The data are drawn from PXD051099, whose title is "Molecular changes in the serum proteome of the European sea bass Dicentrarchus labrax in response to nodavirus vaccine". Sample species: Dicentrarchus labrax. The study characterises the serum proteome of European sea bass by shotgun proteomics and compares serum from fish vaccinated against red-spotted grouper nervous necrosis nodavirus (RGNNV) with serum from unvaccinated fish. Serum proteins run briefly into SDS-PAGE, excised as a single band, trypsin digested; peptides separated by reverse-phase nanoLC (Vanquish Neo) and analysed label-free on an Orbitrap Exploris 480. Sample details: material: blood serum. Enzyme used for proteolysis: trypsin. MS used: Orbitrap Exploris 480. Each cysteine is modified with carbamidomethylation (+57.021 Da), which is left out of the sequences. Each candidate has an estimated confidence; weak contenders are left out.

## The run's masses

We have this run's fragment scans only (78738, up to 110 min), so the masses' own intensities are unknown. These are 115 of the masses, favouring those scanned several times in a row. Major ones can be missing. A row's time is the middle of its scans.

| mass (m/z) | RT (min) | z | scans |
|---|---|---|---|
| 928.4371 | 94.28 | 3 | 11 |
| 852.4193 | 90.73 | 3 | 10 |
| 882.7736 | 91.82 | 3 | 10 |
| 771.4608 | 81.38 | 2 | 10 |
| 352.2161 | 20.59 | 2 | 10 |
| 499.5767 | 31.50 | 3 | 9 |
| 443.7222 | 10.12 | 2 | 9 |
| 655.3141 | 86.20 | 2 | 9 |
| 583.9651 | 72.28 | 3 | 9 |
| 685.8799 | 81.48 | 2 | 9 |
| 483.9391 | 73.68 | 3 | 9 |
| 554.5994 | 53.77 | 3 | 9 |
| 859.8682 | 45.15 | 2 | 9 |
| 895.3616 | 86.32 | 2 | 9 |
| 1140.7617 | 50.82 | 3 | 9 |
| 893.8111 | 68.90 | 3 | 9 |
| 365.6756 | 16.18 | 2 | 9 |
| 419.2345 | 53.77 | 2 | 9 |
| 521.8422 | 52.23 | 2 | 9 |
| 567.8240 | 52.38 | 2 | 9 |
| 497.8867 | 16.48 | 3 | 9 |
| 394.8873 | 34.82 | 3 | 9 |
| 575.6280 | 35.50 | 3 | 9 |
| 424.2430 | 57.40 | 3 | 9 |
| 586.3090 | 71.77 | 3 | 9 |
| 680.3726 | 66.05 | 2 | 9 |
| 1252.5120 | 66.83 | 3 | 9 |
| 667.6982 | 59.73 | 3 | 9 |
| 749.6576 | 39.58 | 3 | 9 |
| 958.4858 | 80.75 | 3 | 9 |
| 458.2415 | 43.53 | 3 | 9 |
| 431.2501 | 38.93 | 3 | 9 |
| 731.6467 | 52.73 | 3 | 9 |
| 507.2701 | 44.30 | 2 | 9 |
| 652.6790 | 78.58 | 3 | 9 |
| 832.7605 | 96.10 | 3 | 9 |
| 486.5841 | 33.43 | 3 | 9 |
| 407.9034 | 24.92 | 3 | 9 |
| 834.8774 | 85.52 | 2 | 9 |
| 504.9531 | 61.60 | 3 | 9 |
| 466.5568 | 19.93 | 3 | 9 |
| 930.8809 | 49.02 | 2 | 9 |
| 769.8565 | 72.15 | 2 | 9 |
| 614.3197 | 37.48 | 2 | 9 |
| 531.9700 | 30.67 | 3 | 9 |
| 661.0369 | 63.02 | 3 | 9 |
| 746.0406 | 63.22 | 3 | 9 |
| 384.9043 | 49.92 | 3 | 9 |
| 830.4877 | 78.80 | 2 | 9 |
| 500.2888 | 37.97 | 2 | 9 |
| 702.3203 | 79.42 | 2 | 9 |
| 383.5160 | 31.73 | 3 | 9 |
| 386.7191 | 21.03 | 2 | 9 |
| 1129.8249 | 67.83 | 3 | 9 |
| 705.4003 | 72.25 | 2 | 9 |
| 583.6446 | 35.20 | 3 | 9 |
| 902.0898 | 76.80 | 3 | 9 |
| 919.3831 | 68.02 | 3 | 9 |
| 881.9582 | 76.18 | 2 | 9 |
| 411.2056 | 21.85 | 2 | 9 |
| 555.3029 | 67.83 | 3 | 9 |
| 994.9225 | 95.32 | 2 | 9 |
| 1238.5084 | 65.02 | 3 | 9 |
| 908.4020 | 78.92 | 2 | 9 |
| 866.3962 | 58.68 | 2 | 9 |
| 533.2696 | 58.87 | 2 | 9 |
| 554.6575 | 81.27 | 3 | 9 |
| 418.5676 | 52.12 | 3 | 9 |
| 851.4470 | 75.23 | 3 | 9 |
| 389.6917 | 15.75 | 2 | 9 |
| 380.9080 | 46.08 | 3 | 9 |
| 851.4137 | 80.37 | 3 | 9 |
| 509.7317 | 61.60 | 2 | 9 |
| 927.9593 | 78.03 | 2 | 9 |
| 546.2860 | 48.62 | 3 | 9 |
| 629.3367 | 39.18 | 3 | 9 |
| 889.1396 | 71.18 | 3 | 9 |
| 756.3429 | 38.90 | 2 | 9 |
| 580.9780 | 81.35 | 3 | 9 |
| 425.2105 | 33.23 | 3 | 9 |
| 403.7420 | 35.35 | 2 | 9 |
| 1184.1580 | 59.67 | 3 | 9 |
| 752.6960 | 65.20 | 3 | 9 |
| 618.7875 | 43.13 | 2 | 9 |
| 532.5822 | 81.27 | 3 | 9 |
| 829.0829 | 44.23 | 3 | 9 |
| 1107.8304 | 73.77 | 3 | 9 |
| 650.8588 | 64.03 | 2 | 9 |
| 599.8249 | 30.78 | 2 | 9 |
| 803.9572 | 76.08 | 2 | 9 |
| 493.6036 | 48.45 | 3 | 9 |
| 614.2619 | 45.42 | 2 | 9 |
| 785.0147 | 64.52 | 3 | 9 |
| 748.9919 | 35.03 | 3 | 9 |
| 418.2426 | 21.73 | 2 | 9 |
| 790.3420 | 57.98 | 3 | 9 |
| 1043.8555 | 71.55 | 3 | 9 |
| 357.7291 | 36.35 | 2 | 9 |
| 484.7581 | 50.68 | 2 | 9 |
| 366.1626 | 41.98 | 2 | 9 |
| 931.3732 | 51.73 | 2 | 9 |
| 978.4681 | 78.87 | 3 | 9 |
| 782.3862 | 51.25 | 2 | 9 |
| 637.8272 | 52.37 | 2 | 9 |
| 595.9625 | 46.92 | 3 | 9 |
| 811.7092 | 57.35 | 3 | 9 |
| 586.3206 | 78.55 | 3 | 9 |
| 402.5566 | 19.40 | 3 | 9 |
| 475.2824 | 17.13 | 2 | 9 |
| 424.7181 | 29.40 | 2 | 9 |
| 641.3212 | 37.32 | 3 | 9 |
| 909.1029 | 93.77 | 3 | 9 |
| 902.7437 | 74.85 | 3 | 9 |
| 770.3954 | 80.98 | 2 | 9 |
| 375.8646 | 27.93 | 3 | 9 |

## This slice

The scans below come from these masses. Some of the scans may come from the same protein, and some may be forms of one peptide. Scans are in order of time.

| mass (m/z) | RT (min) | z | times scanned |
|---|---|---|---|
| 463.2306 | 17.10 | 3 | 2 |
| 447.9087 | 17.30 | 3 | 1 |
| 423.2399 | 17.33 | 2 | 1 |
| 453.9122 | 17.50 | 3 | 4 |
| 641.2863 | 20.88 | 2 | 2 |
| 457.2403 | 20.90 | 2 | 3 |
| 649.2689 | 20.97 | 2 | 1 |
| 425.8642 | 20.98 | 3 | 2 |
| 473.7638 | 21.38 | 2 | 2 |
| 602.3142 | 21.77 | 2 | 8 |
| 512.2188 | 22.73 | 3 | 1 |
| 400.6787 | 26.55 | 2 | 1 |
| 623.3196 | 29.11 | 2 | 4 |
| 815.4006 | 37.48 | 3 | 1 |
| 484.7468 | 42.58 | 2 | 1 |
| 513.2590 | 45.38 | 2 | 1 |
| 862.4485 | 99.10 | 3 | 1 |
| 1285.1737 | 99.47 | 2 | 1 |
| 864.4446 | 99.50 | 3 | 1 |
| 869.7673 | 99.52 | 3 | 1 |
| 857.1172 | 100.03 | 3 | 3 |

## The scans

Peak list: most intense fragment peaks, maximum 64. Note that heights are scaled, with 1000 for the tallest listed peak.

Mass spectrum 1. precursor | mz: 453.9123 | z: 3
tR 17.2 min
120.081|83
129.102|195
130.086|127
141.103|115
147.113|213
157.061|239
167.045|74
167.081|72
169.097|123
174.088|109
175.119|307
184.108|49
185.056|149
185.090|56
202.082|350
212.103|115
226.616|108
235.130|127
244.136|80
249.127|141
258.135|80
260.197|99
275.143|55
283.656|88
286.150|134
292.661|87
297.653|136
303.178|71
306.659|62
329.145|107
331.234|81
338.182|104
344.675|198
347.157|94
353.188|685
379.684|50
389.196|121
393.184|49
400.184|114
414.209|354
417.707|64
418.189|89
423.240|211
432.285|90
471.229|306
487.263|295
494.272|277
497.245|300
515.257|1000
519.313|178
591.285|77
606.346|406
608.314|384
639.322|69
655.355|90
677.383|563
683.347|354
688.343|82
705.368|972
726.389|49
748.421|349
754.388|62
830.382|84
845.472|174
Peptide call: REQTPAASSTAIK (99%)
From: Serotransferrin (A0A8C4EEN9)
Interpreted peaks: {"y1-H2O": 129.10, "y1-NH3": 130.09, "int PA-CO": 141.10, "y1": 147.11, "int PA": 169.10, "b4-H2O^2": 249.13, "b4^2": 258.14, "y2": 260.20, "b2": 286.15, "b5-H2O^2": 297.65, "b5^2": 306.66, "y3": 331.23, "int ASST": 347.16, "b3": 414.21, "y9^2": 423.24, "y4": 432.29, "a4": 487.26, "b4-H2O": 497.25, "b4": 515.26, "y5": 519.31, "y6": 606.35, "a6": 655.36, "y7": 677.38, "b6": 683.35, "a7": 726.39, "y8": 748.42, "b7": 754.39, "y9": 845.47}

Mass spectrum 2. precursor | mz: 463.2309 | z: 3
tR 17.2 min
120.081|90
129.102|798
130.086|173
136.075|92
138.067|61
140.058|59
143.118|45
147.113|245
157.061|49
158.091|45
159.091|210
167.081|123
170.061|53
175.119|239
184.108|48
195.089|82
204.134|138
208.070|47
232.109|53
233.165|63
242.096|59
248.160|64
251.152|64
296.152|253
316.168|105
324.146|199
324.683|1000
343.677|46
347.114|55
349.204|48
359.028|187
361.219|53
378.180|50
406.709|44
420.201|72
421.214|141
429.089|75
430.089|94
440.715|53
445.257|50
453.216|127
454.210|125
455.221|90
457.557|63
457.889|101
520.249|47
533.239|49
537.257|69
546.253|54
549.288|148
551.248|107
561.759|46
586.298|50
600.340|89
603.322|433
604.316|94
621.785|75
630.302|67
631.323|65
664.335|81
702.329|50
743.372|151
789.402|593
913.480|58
Peptide call: KWCAVGHAETTK (99%)
From: Serotransferrin (A0A8C4EEN9)
Interpreted peaks: {"y1-H2O": 129.10, "y1-NH3": 130.09, "y1": 147.11, "imm. W": 159.09, "y2": 248.16, "y6^2": 343.68, "y3": 349.20, "b7^2": 420.20, "p-NH3^3": 457.56, "p-NH3^3 iso1": 457.89, "b9^2": 520.25, "y10^2": 537.26, "b4": 546.25, "y5": 549.29, "b10-H2O^2": 561.76, "y11-NH3^2": 621.79, "y11^2": 630.30, "b6": 702.33, "y7": 743.37, "y9": 913.48}

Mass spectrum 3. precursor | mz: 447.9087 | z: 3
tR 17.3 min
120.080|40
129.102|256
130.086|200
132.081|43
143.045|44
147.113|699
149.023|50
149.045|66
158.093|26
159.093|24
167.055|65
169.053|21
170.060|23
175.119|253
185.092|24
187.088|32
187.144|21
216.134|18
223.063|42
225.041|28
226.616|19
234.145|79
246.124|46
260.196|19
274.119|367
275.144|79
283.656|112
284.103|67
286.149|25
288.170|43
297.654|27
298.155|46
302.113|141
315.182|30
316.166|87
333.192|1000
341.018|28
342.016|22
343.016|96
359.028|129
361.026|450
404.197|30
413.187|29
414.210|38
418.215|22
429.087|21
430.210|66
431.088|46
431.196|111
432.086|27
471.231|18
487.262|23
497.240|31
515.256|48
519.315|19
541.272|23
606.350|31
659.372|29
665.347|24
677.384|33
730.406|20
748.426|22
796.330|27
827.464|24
Peptide call: REQT[-18.0106]PAASSTAIK (40%)
From: Serotransferrin (A0A8C4EEN9), if the peptide is right
Interpreted peaks: {"y1-H2O": 129.10, "y1-NH3": 130.09, "y1": 147.11, "y2": 260.20, "b2": 286.15, "b5^2": 297.65, "b3": 414.21, "b4": 497.24, "y5": 519.32, "y6": 606.35, "y7-H2O": 659.37, "b6": 665.35, "y7": 677.38, "y8-H2O": 730.41, "y8": 748.43, "y9-H2O": 827.46}

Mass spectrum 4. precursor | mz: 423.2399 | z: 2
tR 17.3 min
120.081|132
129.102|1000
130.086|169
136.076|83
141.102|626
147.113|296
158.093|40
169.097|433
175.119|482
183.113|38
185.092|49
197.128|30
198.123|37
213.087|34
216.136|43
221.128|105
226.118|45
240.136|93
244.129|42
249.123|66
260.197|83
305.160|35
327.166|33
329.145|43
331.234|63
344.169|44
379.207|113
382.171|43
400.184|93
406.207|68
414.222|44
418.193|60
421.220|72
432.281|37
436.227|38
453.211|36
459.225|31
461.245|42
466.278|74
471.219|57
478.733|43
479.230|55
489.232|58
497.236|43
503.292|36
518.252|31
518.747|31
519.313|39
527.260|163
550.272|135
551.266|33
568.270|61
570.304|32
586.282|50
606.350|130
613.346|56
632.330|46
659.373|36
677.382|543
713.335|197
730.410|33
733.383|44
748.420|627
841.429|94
Relative to scan 1, this peptide measures about 514.25 Da lighter. Shared peaks include that scan's y1, y2, y3, y4, y5, y6, y7 and y8. Shifted by that mass: that scan's b6 to 169.10 (b2 here), b7 to 240.14 (b3 here).
Peptide call: PAASSTAIK (99%)
From: Serotransferrin (A0A8C4EEN9)
Interpreted peaks: {"y1-H2O": 129.10, "y1-NH3": 130.09, "a2": 141.10, "y1": 147.11, "b2": 169.10, "b3": 240.14, "y2": 260.20, "b4": 327.17, "y3": 331.23, "y4": 432.28, "b6-H2O": 497.24, "y5": 519.31, "b7-H2O": 568.27, "b7": 586.28, "y6": 606.35, "y7-H2O": 659.37, "y7": 677.38, "y8-H2O": 730.41, "y8": 748.42}

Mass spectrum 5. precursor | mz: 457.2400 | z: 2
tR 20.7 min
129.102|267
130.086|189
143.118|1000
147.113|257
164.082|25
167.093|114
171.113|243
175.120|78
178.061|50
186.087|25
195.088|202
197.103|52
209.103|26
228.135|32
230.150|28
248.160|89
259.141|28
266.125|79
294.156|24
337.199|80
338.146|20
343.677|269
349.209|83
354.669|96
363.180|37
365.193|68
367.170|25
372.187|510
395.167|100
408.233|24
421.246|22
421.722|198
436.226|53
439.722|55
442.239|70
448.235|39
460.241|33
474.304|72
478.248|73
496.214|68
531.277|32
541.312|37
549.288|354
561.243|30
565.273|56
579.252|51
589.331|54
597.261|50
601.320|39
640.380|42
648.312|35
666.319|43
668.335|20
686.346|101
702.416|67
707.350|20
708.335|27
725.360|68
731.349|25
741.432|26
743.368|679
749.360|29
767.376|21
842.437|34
Compared with scan 2, this peptide measures about 474.21 Da lighter. Recurring here: scan 2's y1, y2, y3, y5, y6^2 and y7.
Peptide call: AVGHAETTK (99%)
From: Serotransferrin (A0A8C4EEN9)
Interpreted peaks: {"y1-H2O": 129.10, "y1-NH3": 130.09, "a2": 143.12, "y1": 147.11, "int GH-CO": 167.09, "b2": 171.11, "int GH": 195.09, "int HA": 209.10, "b3": 228.14, "y2-H2O": 230.15, "y2": 248.16, "int GHA": 266.13, "int VGH": 294.16, "a4": 337.20, "int HAE": 338.15, "y6^2": 343.68, "y3": 349.21, "y7-H2O^2": 363.18, "b4": 365.19, "y7^2": 372.19, "int GHAE": 395.17, "a5": 408.23, "y8^2": 421.72, "b5": 436.23, "p-H2O^2": 448.24, "y4-H2O": 460.24, "y4": 478.25, "y5-H2O": 531.28, "y5": 549.29, "b6": 565.27, "b7-H2O": 648.31, "b7": 666.32, "y6-H2O": 668.34, "y6": 686.35, "y7-H2O": 725.36, "y7": 743.37, "b8-H2O": 749.36, "b8": 767.38, "y8": 842.44}

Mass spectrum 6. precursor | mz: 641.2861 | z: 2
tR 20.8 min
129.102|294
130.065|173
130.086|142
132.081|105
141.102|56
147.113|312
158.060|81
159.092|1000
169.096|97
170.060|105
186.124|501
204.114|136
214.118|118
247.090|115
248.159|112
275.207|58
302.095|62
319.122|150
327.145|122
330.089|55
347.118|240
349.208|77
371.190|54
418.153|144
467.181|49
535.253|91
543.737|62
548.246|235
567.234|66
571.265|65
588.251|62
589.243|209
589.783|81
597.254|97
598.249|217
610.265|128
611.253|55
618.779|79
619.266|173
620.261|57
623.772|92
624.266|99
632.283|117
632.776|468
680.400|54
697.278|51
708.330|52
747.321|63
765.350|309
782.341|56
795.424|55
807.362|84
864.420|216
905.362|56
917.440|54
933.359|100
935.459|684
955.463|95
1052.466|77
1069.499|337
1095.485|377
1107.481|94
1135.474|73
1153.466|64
Relative to scan 2, this peptide measures about 106.11 Da lighter. Recurring here: that scan's y1, y2 and y3. Shifted by that mass, divided by the ion's charge: that scan's b9^2 to 467.18 (b8^2 here).
Peptide call: WCAVGHAETTK with a sodium ion in place of a proton (+21.982 Da) (unlocalised) (90%)
From: Serotransferrin (A0A8C4EEN9)
Interpreted peaks: {"y1-H2O": 129.10, "y1-NH3": 130.09, "y1": 147.11, "imm. W": 159.09, "y2": 248.16, "a2": 319.12, "b2": 347.12, "y3": 349.21, "b3": 418.15, "b8^2": 467.18, "y10^2": 548.25, "y5": 571.27, "p-H2O^2": 632.28, "p-NH3^2": 632.78, "y6": 708.33, "y7": 765.35, "b7": 782.34, "y8": 864.42, "y9-H2O": 917.44, "b8": 933.36, "y9": 935.46, "y10": 1095.49, "b10": 1135.47}

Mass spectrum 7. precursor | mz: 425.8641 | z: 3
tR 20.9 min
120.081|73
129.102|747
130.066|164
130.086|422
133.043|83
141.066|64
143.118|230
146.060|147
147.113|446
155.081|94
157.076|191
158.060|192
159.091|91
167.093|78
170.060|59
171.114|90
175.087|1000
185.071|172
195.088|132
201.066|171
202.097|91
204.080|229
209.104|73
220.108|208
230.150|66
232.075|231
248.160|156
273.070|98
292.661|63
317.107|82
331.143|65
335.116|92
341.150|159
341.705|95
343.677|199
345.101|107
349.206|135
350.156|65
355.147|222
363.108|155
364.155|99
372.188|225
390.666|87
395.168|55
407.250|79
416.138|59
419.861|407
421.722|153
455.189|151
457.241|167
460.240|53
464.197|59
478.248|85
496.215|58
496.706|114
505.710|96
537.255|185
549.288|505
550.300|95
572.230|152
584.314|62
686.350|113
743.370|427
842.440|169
Against scan 6, the neutral mass is about 5.99 Da lighter. The peaks in common include scan 6's y1, y2 and y3. Moved by the same mass, divided by the ion's charge: scan 6's b8^2 to 464.20.
Peptide call: W[+15.9949]CAVGHAETTK (90%)
From: Serotransferrin (A0A8C4EEN9)
Interpreted peaks: {"y1-H2O": 129.10, "y1-NH3": 130.09, "imm. C(cam)": 133.04, "int AV-CO": 143.12, "y1": 147.11, "imm. W": 159.09, "int GH-CO": 167.09, "int AV": 171.11, "a1": 175.09, "int GH": 195.09, "int CA-CO": 204.08, "int HA": 209.10, "y2-H2O": 230.15, "int CA": 232.08, "y2": 248.16, "int CAV": 331.14, "a2": 335.12, "y6^2": 343.68, "b2-H2O": 345.10, "y3": 349.21, "b6-H2O^2": 355.15, "b2": 363.11, "b6^2": 364.16, "y7^2": 372.19, "b7-H2O^2": 390.67, "int GHAE": 395.17, "b3-H2O": 416.14, "p-H2O^3": 419.86, "y8^2": 421.72, "b8-H2O^2": 455.19, "y9^2": 457.24, "y4-H2O": 460.24, "b8^2": 464.20, "y4": 478.25, "b9-H2O^2": 505.71, "y10^2": 537.26, "y5": 549.29, "b5-H2O": 572.23, "y6": 686.35, "y7": 743.37, "y8": 842.44}

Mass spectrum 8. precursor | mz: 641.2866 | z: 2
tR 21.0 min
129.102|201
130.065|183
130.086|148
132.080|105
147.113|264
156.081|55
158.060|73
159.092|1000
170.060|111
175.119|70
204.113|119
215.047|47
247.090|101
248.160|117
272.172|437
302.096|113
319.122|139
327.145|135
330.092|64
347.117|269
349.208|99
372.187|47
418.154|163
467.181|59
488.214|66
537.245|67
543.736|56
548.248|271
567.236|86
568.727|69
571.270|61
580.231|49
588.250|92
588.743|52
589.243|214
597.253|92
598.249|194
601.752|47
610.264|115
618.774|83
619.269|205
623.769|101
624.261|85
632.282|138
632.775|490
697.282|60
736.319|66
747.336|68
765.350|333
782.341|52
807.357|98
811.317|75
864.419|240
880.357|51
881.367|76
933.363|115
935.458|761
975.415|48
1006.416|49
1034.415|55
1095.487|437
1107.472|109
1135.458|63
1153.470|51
Same precursor as scan 6 and at about the same time. Recurring here: scan 6's y2, y3, y5, y7, y8, y9, y10 and y10^2.
Peptide call: WCAVGHAETTK plus a sodium ion in place of a proton (+21.982 Da), site not determined (90%)
From: Serotransferrin (A0A8C4EEN9)
Interpreted peaks: {"y1-H2O": 129.10, "y1-NH3": 130.09, "y1": 147.11, "imm. W": 159.09, "y2": 248.16, "a2": 319.12, "b2": 347.12, "y3": 349.21, "b3": 418.15, "b8^2": 467.18, "y10^2": 548.25, "y5": 571.27, "p-H2O^2": 632.28, "p-NH3^2": 632.78, "y7-H2O": 747.34, "y7": 765.35, "b7": 782.34, "y8": 864.42, "b8": 933.36, "y9": 935.46, "a9": 1006.42, "b9": 1034.42, "y10": 1095.49, "a10": 1107.47, "b10": 1135.46}

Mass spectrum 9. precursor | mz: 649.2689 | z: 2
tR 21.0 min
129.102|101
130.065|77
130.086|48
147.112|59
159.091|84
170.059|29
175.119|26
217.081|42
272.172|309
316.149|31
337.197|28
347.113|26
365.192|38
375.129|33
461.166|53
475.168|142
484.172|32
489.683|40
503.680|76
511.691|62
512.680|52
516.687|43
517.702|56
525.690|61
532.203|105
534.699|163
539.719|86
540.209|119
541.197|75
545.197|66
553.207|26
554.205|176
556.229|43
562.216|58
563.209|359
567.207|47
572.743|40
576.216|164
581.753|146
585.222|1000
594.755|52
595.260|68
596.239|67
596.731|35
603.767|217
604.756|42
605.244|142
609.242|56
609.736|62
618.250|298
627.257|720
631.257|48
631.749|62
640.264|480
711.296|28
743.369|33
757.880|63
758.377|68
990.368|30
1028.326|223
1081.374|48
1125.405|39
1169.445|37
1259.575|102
Peptide call: WCAVGHAETTK, carrying a calcium ion in place of two protons (+37.947 Da) at an undetermined site (35%)
From: Serotransferrin (A0A8C4EEN9), if the peptide is right
Interpreted peaks: {"y1-H2O": 129.10, "y1-NH3": 130.09, "y1": 147.11, "imm. W": 159.09, "b2": 347.11, "b8^2": 475.17, "b9-H2O^2": 516.69, "b9^2": 525.69, "y10^2": 556.23, "b10-H2O^2": 567.21, "b10^2": 576.22, "p-H2O^2": 640.26, "b6": 711.30}

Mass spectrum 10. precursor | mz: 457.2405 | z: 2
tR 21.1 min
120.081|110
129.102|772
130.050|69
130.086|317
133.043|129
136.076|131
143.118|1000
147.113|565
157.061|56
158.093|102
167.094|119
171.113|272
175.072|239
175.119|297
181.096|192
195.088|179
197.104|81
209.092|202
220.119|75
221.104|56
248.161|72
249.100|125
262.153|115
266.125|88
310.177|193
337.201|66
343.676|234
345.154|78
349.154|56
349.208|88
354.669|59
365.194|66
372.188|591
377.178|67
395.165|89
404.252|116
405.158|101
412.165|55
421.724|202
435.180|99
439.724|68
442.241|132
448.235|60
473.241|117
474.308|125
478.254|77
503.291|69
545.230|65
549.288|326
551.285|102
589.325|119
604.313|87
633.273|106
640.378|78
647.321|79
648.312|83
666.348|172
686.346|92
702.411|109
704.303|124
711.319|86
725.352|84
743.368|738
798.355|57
The same precursor as scan 5 and at about the same time. Shared peaks include that scan's y3, y4, y5, y6, y6^2, y7, y7^2 and y8^2.
Peptide call: AVGHAETTK (99%)
From: Serotransferrin (A0A8C4EEN9)
Interpreted peaks: {"y1-H2O": 129.10, "y1-NH3": 130.09, "a2": 143.12, "y1": 147.11, "int GH-CO": 167.09, "b2": 171.11, "int GH": 195.09, "y2": 248.16, "int GHA": 266.13, "a4": 337.20, "y6^2": 343.68, "y3": 349.21, "b4": 365.19, "y7^2": 372.19, "int GHAE": 395.17, "y8^2": 421.72, "p-H2O^2": 448.24, "y4": 478.25, "y5": 549.29, "b7-H2O": 648.31, "y6": 686.35, "y7-H2O": 725.35, "y7": 743.37}

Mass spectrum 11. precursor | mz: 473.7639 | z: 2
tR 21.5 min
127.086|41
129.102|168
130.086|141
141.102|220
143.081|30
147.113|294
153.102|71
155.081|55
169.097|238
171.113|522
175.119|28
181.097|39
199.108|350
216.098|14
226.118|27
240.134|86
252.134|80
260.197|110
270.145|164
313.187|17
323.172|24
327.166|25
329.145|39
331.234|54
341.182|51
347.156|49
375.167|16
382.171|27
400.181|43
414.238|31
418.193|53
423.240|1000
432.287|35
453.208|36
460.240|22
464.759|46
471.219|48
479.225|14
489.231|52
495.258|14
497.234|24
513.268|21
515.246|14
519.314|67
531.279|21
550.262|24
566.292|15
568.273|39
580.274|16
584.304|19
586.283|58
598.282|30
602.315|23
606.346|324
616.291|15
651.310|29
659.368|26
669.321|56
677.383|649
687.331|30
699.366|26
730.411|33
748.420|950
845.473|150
Against scan 4, the neutral mass is about 101.05 Da heavier. The peaks in common include scan 4's y1, y2, y3, y5, y6, y7 and y8. Shifted by that mass: scan 4's b2 to 270.15 (b3 here), b3 to 341.18 (b4 here), b7 to 687.33 (b8 here).
Peptide call: TPAASSTAIK (99%)
From: Serotransferrin (A0A8C4EEN9)
Interpreted peaks: {"y1-H2O": 129.10, "y1-NH3": 130.09, "int PA-CO": 141.10, "int AA": 143.08, "y1": 147.11, "int PA": 169.10, "a2": 171.11, "b2-H2O": 181.10, "b2": 199.11, "int PAA": 240.13, "b3-H2O": 252.13, "y2": 260.20, "b3": 270.15, "a4": 313.19, "b4-H2O": 323.17, "int PAAS": 327.17, "y3": 331.23, "b4": 341.18, "int ASST": 347.16, "y9-H2O^2": 414.24, "y9^2": 423.24, "p-H2O^2": 464.76, "b6-H2O": 497.23, "b6": 515.25, "y5": 519.31, "b7-H2O": 598.28, "y6": 606.35, "b7": 616.29, "y7-H2O": 659.37, "b8-H2O": 669.32, "y7": 677.38, "b8": 687.33, "y8-H2O": 730.41, "y8": 748.42, "y9": 845.47}

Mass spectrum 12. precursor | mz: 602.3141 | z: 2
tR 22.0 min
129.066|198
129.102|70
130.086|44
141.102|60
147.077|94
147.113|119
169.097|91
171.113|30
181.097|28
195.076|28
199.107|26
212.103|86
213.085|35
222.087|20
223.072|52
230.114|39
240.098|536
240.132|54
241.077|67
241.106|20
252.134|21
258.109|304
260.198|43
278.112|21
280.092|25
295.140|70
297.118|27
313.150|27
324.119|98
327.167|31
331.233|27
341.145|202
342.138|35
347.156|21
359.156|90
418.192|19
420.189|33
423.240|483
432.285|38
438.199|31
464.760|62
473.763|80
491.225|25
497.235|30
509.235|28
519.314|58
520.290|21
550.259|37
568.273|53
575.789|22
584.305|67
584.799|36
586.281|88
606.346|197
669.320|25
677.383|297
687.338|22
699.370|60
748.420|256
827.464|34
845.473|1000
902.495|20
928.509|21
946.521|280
Compared with scan 1, the neutral mass is about 156.10 Da lighter. The peaks in common include that scan's y3, y4, y5, y6, y7, y8, y9 and y9^2. Shifted by that mass: scan 1's b3 to 258.11 (b2 here), b4 to 359.16 (b3 here).
Peptide call: EQTPAASSTAIK (99%)
From: Serotransferrin (A0A8C4EEN9)
Interpreted peaks: {"y1-H2O": 129.10, "y1-NH3": 130.09, "int PA-CO": 141.10, "y1": 147.11, "int PA": 169.10, "int TP-CO": 171.11, "int TP-H2O": 181.10, "int TP": 199.11, "a2": 230.11, "b2-H2O": 240.10, "int PAA": 240.13, "b2": 258.11, "y2": 260.20, "int QTP": 327.17, "y3": 331.23, "b3-H2O": 341.15, "int ASST": 347.16, "b3": 359.16, "y9^2": 423.24, "y4": 432.29, "b4-H2O": 438.20, "y10-H2O^2": 464.76, "y10^2": 473.76, "b5-H2O": 509.24, "y5": 519.31, "y6": 606.35, "y7": 677.38, "y8": 748.42, "y9-H2O": 827.46, "y9": 845.47, "y10-H2O": 928.51, "y10": 946.52}

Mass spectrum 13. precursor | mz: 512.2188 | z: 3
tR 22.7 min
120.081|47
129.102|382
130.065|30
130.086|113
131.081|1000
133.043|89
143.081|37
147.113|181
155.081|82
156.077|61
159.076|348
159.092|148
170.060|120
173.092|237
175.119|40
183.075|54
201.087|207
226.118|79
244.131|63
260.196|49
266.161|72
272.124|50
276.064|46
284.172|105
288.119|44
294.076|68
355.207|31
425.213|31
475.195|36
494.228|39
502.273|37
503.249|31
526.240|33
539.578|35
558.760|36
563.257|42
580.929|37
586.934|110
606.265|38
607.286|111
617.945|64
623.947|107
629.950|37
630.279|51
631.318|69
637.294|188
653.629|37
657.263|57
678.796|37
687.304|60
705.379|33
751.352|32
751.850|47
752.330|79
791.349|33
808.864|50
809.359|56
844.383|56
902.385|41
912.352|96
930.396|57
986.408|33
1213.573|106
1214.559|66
Peptide call: WCAVGHAETTKCD (50%)
From: Serotransferrin (A0A8C4EEN9), if the peptide is right
Interpreted peaks: {"imm. C(cam)": 133.04, "imm. W": 159.09, "y2-H2O": 276.06, "y2": 294.08, "y5-H2O": 606.27}

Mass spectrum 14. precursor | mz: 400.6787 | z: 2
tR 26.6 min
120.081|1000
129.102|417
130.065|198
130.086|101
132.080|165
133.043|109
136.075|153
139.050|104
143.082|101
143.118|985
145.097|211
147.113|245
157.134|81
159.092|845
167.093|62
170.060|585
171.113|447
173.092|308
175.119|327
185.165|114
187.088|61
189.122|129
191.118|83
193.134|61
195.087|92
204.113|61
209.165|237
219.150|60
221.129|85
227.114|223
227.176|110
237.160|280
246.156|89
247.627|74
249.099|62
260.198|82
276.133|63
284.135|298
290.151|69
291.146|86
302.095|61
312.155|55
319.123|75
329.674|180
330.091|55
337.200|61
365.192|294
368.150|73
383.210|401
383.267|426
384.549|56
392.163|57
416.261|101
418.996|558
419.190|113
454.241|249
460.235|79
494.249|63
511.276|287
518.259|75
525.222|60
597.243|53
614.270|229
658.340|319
Compared with scan 6, this peptide measures about 481.21 Da lighter. Moved by the same mass: that scan's y6 to 227.11 (y2 here), y7 to 284.14 (y3 here), y9 to 454.24 (y5 here), y10 to 614.27 (y6 here).
Peptide call: WCAVGHA (90%)
From: Serotransferrin (A0A8C4EEN9)
Interpreted peaks: {"imm. C(cam)": 133.04, "imm. W": 159.09, "y2": 227.11, "y3": 284.14, "a2": 319.12, "y4-H2O": 365.19, "p-NH3^2": 392.16, "y5": 454.24, "y6": 614.27}

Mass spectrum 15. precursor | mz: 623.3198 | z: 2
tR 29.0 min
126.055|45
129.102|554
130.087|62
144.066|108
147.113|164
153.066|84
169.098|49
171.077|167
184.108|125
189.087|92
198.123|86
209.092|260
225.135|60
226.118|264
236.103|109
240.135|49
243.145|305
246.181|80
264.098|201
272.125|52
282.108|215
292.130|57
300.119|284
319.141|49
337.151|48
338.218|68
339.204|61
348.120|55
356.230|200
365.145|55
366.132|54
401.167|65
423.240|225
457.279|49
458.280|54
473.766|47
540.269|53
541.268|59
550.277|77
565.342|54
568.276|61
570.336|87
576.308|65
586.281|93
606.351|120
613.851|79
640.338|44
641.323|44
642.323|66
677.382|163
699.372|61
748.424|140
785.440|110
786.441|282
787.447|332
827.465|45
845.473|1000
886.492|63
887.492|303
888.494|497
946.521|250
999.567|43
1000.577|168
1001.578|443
Against scan 12, the neutral mass is about 42.01 Da heavier. Recurring here: that scan's y1, y6, y7, y8, y9, y9^2, y10 and y10^2. Moved by the same mass: that scan's b2 to 300.12, b3 to 401.17.
Peptide call: [+42.0106]-EQTPAASSTAIK (75%)
From: Serotransferrin (A0A8C4EEN9), if the peptide is right
Interpreted peaks: {"y1-H2O": 129.10, "y1-NH3": 130.09, "a1": 144.07, "y1": 147.11, "int PAA": 240.14, "a2": 272.13, "b2-H2O": 282.11, "b2": 300.12, "b3": 401.17, "y9^2": 423.24, "y10^2": 473.77, "y6": 606.35, "y7": 677.38, "y8": 748.42, "y9-H2O": 827.47, "y9": 845.47, "y10": 946.52}

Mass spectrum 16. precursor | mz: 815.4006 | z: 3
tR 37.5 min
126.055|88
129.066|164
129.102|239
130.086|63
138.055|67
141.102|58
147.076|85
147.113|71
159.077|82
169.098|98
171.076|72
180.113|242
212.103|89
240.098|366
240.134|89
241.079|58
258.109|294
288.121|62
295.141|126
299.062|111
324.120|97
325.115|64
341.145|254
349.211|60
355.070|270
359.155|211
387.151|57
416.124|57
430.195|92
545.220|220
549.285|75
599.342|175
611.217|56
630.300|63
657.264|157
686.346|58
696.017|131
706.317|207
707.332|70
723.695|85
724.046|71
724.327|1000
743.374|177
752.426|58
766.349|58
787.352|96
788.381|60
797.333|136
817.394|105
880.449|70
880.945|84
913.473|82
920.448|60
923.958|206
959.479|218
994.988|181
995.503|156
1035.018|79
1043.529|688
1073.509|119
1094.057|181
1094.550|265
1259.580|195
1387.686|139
Relative to scan 2, this peptide measures about 1056.51 Da heavier. Shared peaks include that scan's y1, y3, y5, y7, y9 and y11^2.
Peptide call: EQTPAASSTAIKWCAVGHAETTK (99%)
From: Serotransferrin (A0A8C4EEN9)
Interpreted peaks: {"y1-H2O": 129.10, "y1-NH3": 130.09, "int PA-CO": 141.10, "y1": 147.11, "int AS": 159.08, "int PA": 169.10, "b2-H2O": 240.10, "int PAA": 240.13, "b2-NH3": 241.08, "b2": 258.11, "b3-H2O": 341.15, "y3": 349.21, "b3": 359.16, "y5": 549.29, "y11^2": 630.30, "y6": 686.35, "y20^3": 696.02, "y7": 743.37, "b14^2": 766.35, "y16^2": 880.45, "y16^2 iso1": 880.95, "y9": 913.47, "y17^2": 923.96, "y18^2": 959.48, "y19^2": 994.99, "y20-NH3^2": 1035.02, "y20^2": 1043.53, "y10": 1073.51, "y21^2": 1094.06, "y21^2 iso1": 1094.55, "y11": 1259.58, "y12": 1387.69}

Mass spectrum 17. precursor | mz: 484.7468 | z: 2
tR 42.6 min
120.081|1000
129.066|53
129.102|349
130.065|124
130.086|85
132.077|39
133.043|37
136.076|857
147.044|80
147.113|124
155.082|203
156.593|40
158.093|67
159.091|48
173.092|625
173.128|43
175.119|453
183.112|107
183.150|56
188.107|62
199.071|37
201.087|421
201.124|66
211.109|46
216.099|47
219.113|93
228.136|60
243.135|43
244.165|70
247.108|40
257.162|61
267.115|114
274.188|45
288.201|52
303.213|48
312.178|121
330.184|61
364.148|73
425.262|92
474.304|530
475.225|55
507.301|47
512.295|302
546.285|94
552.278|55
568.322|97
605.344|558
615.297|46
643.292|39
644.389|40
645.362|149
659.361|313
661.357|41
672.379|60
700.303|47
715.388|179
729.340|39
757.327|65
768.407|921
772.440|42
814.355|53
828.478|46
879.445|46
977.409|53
Peptide call: AEYMSIVR (98%)
From: Serotransferrin (A0A8C4EEN9)
Interpreted peaks: {"imm. Y": 136.08, "y1-NH3": 158.09, "a2": 173.09, "int SI-CO": 173.13, "y1": 175.12, "int SI-H2O": 183.11, "b2": 201.09, "int SI": 201.12, "y2-NH3": 257.16, "y2": 274.19, "b3": 364.15, "y4": 474.30, "y5": 605.34, "y6": 768.41, "y7-H2O": 879.45}

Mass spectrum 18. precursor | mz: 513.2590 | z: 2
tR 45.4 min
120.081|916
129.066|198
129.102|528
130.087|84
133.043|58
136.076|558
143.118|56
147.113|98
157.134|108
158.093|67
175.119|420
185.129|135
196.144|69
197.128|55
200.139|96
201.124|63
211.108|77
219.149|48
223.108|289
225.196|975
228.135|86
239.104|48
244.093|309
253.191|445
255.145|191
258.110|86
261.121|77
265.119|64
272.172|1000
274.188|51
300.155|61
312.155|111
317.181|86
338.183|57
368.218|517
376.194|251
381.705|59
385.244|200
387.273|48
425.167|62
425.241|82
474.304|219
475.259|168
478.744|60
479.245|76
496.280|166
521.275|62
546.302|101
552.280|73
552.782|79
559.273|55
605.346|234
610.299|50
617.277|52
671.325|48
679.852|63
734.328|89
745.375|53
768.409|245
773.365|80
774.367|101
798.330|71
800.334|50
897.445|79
Compared with scan 17, the neutral mass is about 57.02 Da heavier. Shared peaks include scan 17's y1, y2, y4, y5 and y6. Shifted by that mass: scan 17's b2 to 258.11 (b3 here).
Peptide call: GAEYMSIVR (99%)
From: Serotransferrin (A0A8C4EEN9)
Interpreted peaks: {"b2": 129.07, "imm. Y": 136.08, "y1-NH3": 158.09, "y1": 175.12, "b3": 258.11, "y2": 274.19, "y6-NH3^2": 376.19, "y3": 387.27, "y4": 474.30, "y5": 605.35, "y6": 768.41, "y7": 897.45}

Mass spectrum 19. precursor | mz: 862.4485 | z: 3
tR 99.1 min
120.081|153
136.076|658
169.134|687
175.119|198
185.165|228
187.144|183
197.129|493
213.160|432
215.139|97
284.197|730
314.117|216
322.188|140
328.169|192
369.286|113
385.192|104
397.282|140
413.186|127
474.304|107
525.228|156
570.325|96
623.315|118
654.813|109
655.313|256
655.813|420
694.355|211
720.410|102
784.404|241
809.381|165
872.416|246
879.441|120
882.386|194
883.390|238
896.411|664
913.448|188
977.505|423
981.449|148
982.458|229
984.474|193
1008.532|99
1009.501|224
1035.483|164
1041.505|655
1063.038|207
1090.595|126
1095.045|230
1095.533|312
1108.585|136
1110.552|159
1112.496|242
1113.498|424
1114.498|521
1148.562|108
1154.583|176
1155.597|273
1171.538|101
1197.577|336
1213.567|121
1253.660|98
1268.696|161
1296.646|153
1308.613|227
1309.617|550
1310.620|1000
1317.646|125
Peptide call: LVALPPNTDSFLYLGAEYM[+15.9949]SIVR (99%)
From: Serotransferrin (A0A8C4EEN9)
Interpreted peaks: {"imm. F": 120.08, "imm. Y": 136.08, "y1": 175.12, "a2": 185.17, "b2": 213.16, "b3": 284.20, "a4": 369.29, "b4": 397.28, "y4": 474.30, "int PPNTD": 525.23, "y6": 784.40, "y7-NH3": 896.41, "y7": 913.45, "y9-CH4SO": 977.51, "y8": 984.47, "b10": 1008.53, "y9": 1041.51, "y19-CH4SO^2": 1063.04, "y10-CH4SO": 1090.60, "y19^2": 1095.05, "y10": 1154.58, "b11": 1155.60, "y11-CH4SO": 1253.66, "b12": 1268.70, "y11": 1317.65}
Likely also present: TLQGAVSPMTDSVVSTISDATAEFR, charge 3, m/z 861.76; its peaks: b2 215.14, y2 322.19, b6 570.33, y5 623.32, y6 694.36, y7 809.38, y9 1009.50, y11 1197.58, y12 1296.65

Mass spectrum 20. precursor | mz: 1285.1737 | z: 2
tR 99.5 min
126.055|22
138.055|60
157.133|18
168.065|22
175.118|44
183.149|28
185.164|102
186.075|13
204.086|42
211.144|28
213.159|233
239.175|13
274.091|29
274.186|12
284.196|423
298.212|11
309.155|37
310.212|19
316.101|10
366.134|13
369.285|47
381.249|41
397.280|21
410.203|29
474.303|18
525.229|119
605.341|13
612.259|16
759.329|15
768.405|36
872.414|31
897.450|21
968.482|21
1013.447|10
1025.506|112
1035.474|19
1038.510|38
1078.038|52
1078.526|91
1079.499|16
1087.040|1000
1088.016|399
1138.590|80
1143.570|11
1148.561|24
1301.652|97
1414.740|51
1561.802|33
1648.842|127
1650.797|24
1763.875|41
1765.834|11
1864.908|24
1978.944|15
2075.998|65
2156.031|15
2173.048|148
Compared with scan 19, the neutral mass is about 15.99 Da lighter. The peaks in common include scan 19's b2, b3, b4, y1 and y4. Shifted by that mass: scan 19's y6 to 768.41, y7 to 897.45, y8 to 968.48, y9 to 1025.51, y10 to 1138.59.
Peptide call: LVALPPNTDSFLYLGAEYMSIVR (99%)
From: Serotransferrin (A0A8C4EEN9)
Interpreted peaks: {"y1": 175.12, "int LP-CO": 183.15, "a2": 185.16, "int LP": 211.14, "b2": 213.16, "y2": 274.19, "b3": 284.20, "int PPN": 309.16, "a4": 369.29, "int VALP": 381.25, "b4": 397.28, "int PPNT": 410.20, "y4": 474.30, "int PPNTD": 525.23, "y5": 605.34, "int PPNTDS": 612.26, "y6": 768.41, "y7": 897.45, "y8": 968.48, "y9": 1025.51, "y18^2": 1038.51, "y19-H2O^2": 1078.04, "y19-NH3^2": 1078.53, "y19^2": 1087.04, "y10": 1138.59, "y20^2": 1143.57, "y11": 1301.65, "y12": 1414.74, "y13": 1561.80, "y14": 1648.84, "y15": 1763.88, "y16": 1864.91, "y17": 1978.94, "y18": 2076.00, "y19-NH3": 2156.03, "y19": 2173.05}

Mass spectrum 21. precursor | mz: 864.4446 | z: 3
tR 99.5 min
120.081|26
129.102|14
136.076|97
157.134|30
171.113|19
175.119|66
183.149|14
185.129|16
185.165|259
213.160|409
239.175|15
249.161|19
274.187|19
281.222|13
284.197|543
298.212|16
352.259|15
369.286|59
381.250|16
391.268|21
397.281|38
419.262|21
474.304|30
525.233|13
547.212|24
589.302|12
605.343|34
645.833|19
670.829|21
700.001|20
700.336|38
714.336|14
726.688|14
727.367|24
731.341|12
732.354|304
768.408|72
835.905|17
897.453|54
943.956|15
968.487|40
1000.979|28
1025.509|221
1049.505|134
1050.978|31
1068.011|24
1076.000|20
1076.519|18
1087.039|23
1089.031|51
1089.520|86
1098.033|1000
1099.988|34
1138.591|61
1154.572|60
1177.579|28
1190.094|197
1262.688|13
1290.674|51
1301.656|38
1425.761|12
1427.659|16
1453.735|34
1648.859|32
Against scan 20, the neutral mass is about 21.98 Da heavier. Recurring here: that scan's y5, y6, y7, y8, y9, y10, y11 and y14. Shifted by that mass, divided by the ion's charge: that scan's y18^2 to 1049.51, y19^2 to 1098.03, y20^2 to 1154.57.
Peptide call: LVALPPNTDSFLYLGAEYMSIVR and a sodium ion in place of a proton (+21.982 Da), position not fixed by the fragments (90%)
From: Serotransferrin (A0A8C4EEN9)
Interpreted peaks: {"imm. F": 120.08, "imm. Y": 136.08, "int AL-CO": 157.13, "int VA": 171.11, "y1": 175.12, "int AL": 185.13, "a2": 185.17, "b2": 213.16, "y2": 274.19, "b3": 284.20, "a4": 369.29, "int VALP": 381.25, "b4": 397.28, "y4": 474.30, "int PPNTD[+21.9819]": 547.21, "y5": 605.34, "y6": 768.41, "y7": 897.45, "y16^2": 943.96, "y8": 968.49, "y17^2": 1000.98, "y9": 1025.51, "y18^2": 1049.51, "y19-H2O^2": 1089.03, "y19-NH3^2": 1089.52, "y19^2": 1098.03, "y10": 1138.59, "y20^2": 1154.57, "b11": 1177.58, "y21^2": 1190.09, "b12": 1290.67, "y11": 1301.66, "b13": 1453.74, "y14": 1648.86}

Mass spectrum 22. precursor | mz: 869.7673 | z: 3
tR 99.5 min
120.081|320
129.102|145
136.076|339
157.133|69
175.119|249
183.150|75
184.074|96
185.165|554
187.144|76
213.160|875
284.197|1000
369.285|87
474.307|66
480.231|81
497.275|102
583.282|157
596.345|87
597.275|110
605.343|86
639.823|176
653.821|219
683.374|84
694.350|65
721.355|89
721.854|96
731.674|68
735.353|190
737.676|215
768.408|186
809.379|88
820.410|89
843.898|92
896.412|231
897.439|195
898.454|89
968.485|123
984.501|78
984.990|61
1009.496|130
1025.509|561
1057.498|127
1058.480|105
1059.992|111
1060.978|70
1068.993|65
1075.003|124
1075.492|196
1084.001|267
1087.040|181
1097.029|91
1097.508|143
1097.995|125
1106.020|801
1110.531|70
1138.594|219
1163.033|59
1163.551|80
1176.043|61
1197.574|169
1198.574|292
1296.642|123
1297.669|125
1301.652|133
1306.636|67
Relative to scan 20, the neutral mass is about 37.95 Da heavier. Recurring here: scan 20's y1, y4, y5, y6, y8, y9, y10 and y11. Moved by the same mass, divided by the ion's charge: scan 20's y19^2 to 1106.02.
Peptide call: LVALPPNTDSFLYLGAEYMSIVR with a calcium ion in place of two protons (+37.947 Da) (unlocalised) (90%)
From: Serotransferrin (A0A8C4EEN9)
Interpreted peaks: {"imm. F": 120.08, "imm. Y": 136.08, "y1": 175.12, "a2": 185.17, "b2": 213.16, "b3": 284.20, "y4": 474.31, "y5": 605.34, "y6": 768.41, "y8": 968.49, "y9": 1025.51, "y19^2": 1106.02, "y10": 1138.59, "y11": 1301.65, "b12": 1306.64}

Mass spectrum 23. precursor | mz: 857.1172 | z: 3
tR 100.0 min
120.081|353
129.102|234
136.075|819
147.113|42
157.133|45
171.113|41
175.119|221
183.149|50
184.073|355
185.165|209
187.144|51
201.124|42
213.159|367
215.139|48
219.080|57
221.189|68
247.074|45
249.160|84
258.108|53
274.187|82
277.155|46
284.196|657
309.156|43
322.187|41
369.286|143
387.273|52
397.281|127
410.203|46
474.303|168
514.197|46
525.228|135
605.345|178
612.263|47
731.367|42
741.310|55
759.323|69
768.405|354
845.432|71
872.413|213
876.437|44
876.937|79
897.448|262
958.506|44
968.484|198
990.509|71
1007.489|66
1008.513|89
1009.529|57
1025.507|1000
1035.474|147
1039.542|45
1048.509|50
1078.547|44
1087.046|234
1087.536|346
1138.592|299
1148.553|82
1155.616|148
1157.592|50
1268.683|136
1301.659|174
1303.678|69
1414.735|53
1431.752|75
Same neutral mass as scan 20, in a different charge state. The peaks in common include that scan's y5, y6, y7, y8, y9, y10, y11 and y12.
Peptide call: LVALPPNTDSFLYLGAEYMSIVR (99%)
From: Serotransferrin (A0A8C4EEN9)
Interpreted peaks: {"imm. F": 120.08, "imm. Y": 136.08, "int VA": 171.11, "y1": 175.12, "a2": 185.17, "int SI": 201.12, "b2": 213.16, "int MS": 219.08, "int LY-CO": 249.16, "int GAE": 258.11, "y2": 274.19, "int LY": 277.16, "b3": 284.20, "int PPN": 309.16, "a4": 369.29, "y3": 387.27, "b4": 397.28, "int PPNT": 410.20, "y4": 474.30, "int PPNTD": 525.23, "y5": 605.35, "int PPNTDS": 612.26, "y6": 768.41, "y7": 897.45, "y8": 968.48, "y9-H2O": 1007.49, "y9": 1025.51, "y10": 1138.59, "b12": 1268.68, "y11": 1301.66, "y12": 1414.74, "b13": 1431.75}

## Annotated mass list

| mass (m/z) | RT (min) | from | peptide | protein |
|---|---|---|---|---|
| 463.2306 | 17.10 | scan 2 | KWCAVGHAETTK | Serotransferrin (A0A8C4EEN9) |
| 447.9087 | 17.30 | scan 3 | REQT[-18.0106]PAASSTAIK (only a guess) | Serotransferrin (A0A8C4EEN9), if the peptide is right |
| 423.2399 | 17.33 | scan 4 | PAASSTAIK | Serotransferrin (A0A8C4EEN9) |
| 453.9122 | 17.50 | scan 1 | REQTPAASSTAIK | Serotransferrin (A0A8C4EEN9) |
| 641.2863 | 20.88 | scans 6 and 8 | WCAVGHAETTK, carrying a sodium ion in place of a proton (+21.982 Da) at an undetermined site | Serotransferrin (A0A8C4EEN9) |
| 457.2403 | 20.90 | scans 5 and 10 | AVGHAETTK | Serotransferrin (A0A8C4EEN9) |
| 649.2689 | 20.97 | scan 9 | WCAVGHAETTK + a calcium ion in place of two protons (+37.947 Da) (site open) (only a guess) | Serotransferrin (A0A8C4EEN9), if the peptide is right |
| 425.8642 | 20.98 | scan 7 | W[+15.9949]CAVGHAETTK | Serotransferrin (A0A8C4EEN9) |
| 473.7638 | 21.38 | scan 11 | TPAASSTAIK | Serotransferrin (A0A8C4EEN9) |
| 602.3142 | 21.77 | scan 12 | EQTPAASSTAIK | Serotransferrin (A0A8C4EEN9) |
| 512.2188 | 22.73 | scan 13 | WCAVGHAETTKCD (uncertain) | Serotransferrin (A0A8C4EEN9), if the peptide is right |
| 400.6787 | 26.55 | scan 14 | WCAVGHA | Serotransferrin (A0A8C4EEN9) |
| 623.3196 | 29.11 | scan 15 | [+42.0106]-EQTPAASSTAIK (uncertain) | Serotransferrin (A0A8C4EEN9), if the peptide is right |
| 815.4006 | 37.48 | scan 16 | EQTPAASSTAIKWCAVGHAETTK | Serotransferrin (A0A8C4EEN9) |
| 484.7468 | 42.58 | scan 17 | AEYMSIVR | Serotransferrin (A0A8C4EEN9) |
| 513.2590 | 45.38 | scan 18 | GAEYMSIVR | Serotransferrin (A0A8C4EEN9) |
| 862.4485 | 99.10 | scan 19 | LVALPPNTDSFLYLGAEYM[+15.9949]SIVR | Serotransferrin (A0A8C4EEN9) |
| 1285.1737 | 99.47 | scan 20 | LVALPPNTDSFLYLGAEYMSIVR | Serotransferrin (A0A8C4EEN9) |
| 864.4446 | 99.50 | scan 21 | LVALPPNTDSFLYLGAEYMSIVR, carrying a sodium ion in place of a proton (+21.982 Da) at an undetermined site | Serotransferrin (A0A8C4EEN9) |
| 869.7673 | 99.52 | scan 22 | LVALPPNTDSFLYLGAEYMSIVR and a calcium ion in place of two protons (+37.947 Da), position not fixed by the fragments | Serotransferrin (A0A8C4EEN9) |
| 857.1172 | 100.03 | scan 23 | LVALPPNTDSFLYLGAEYMSIVR | Serotransferrin (A0A8C4EEN9) |

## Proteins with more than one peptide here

- Scans 1, 2, 4, 5, 6, 7, 8, 10, 11, 12, 14, 16, 17, 18, 19, 20, 21, 22 and 23: 12 peptides of Serotransferrin (A0A8C4EEN9). These scans cover residues 304-326 and 330-353 of its 685 residues. Scans 3, 9, 13 and 15 may belong here too.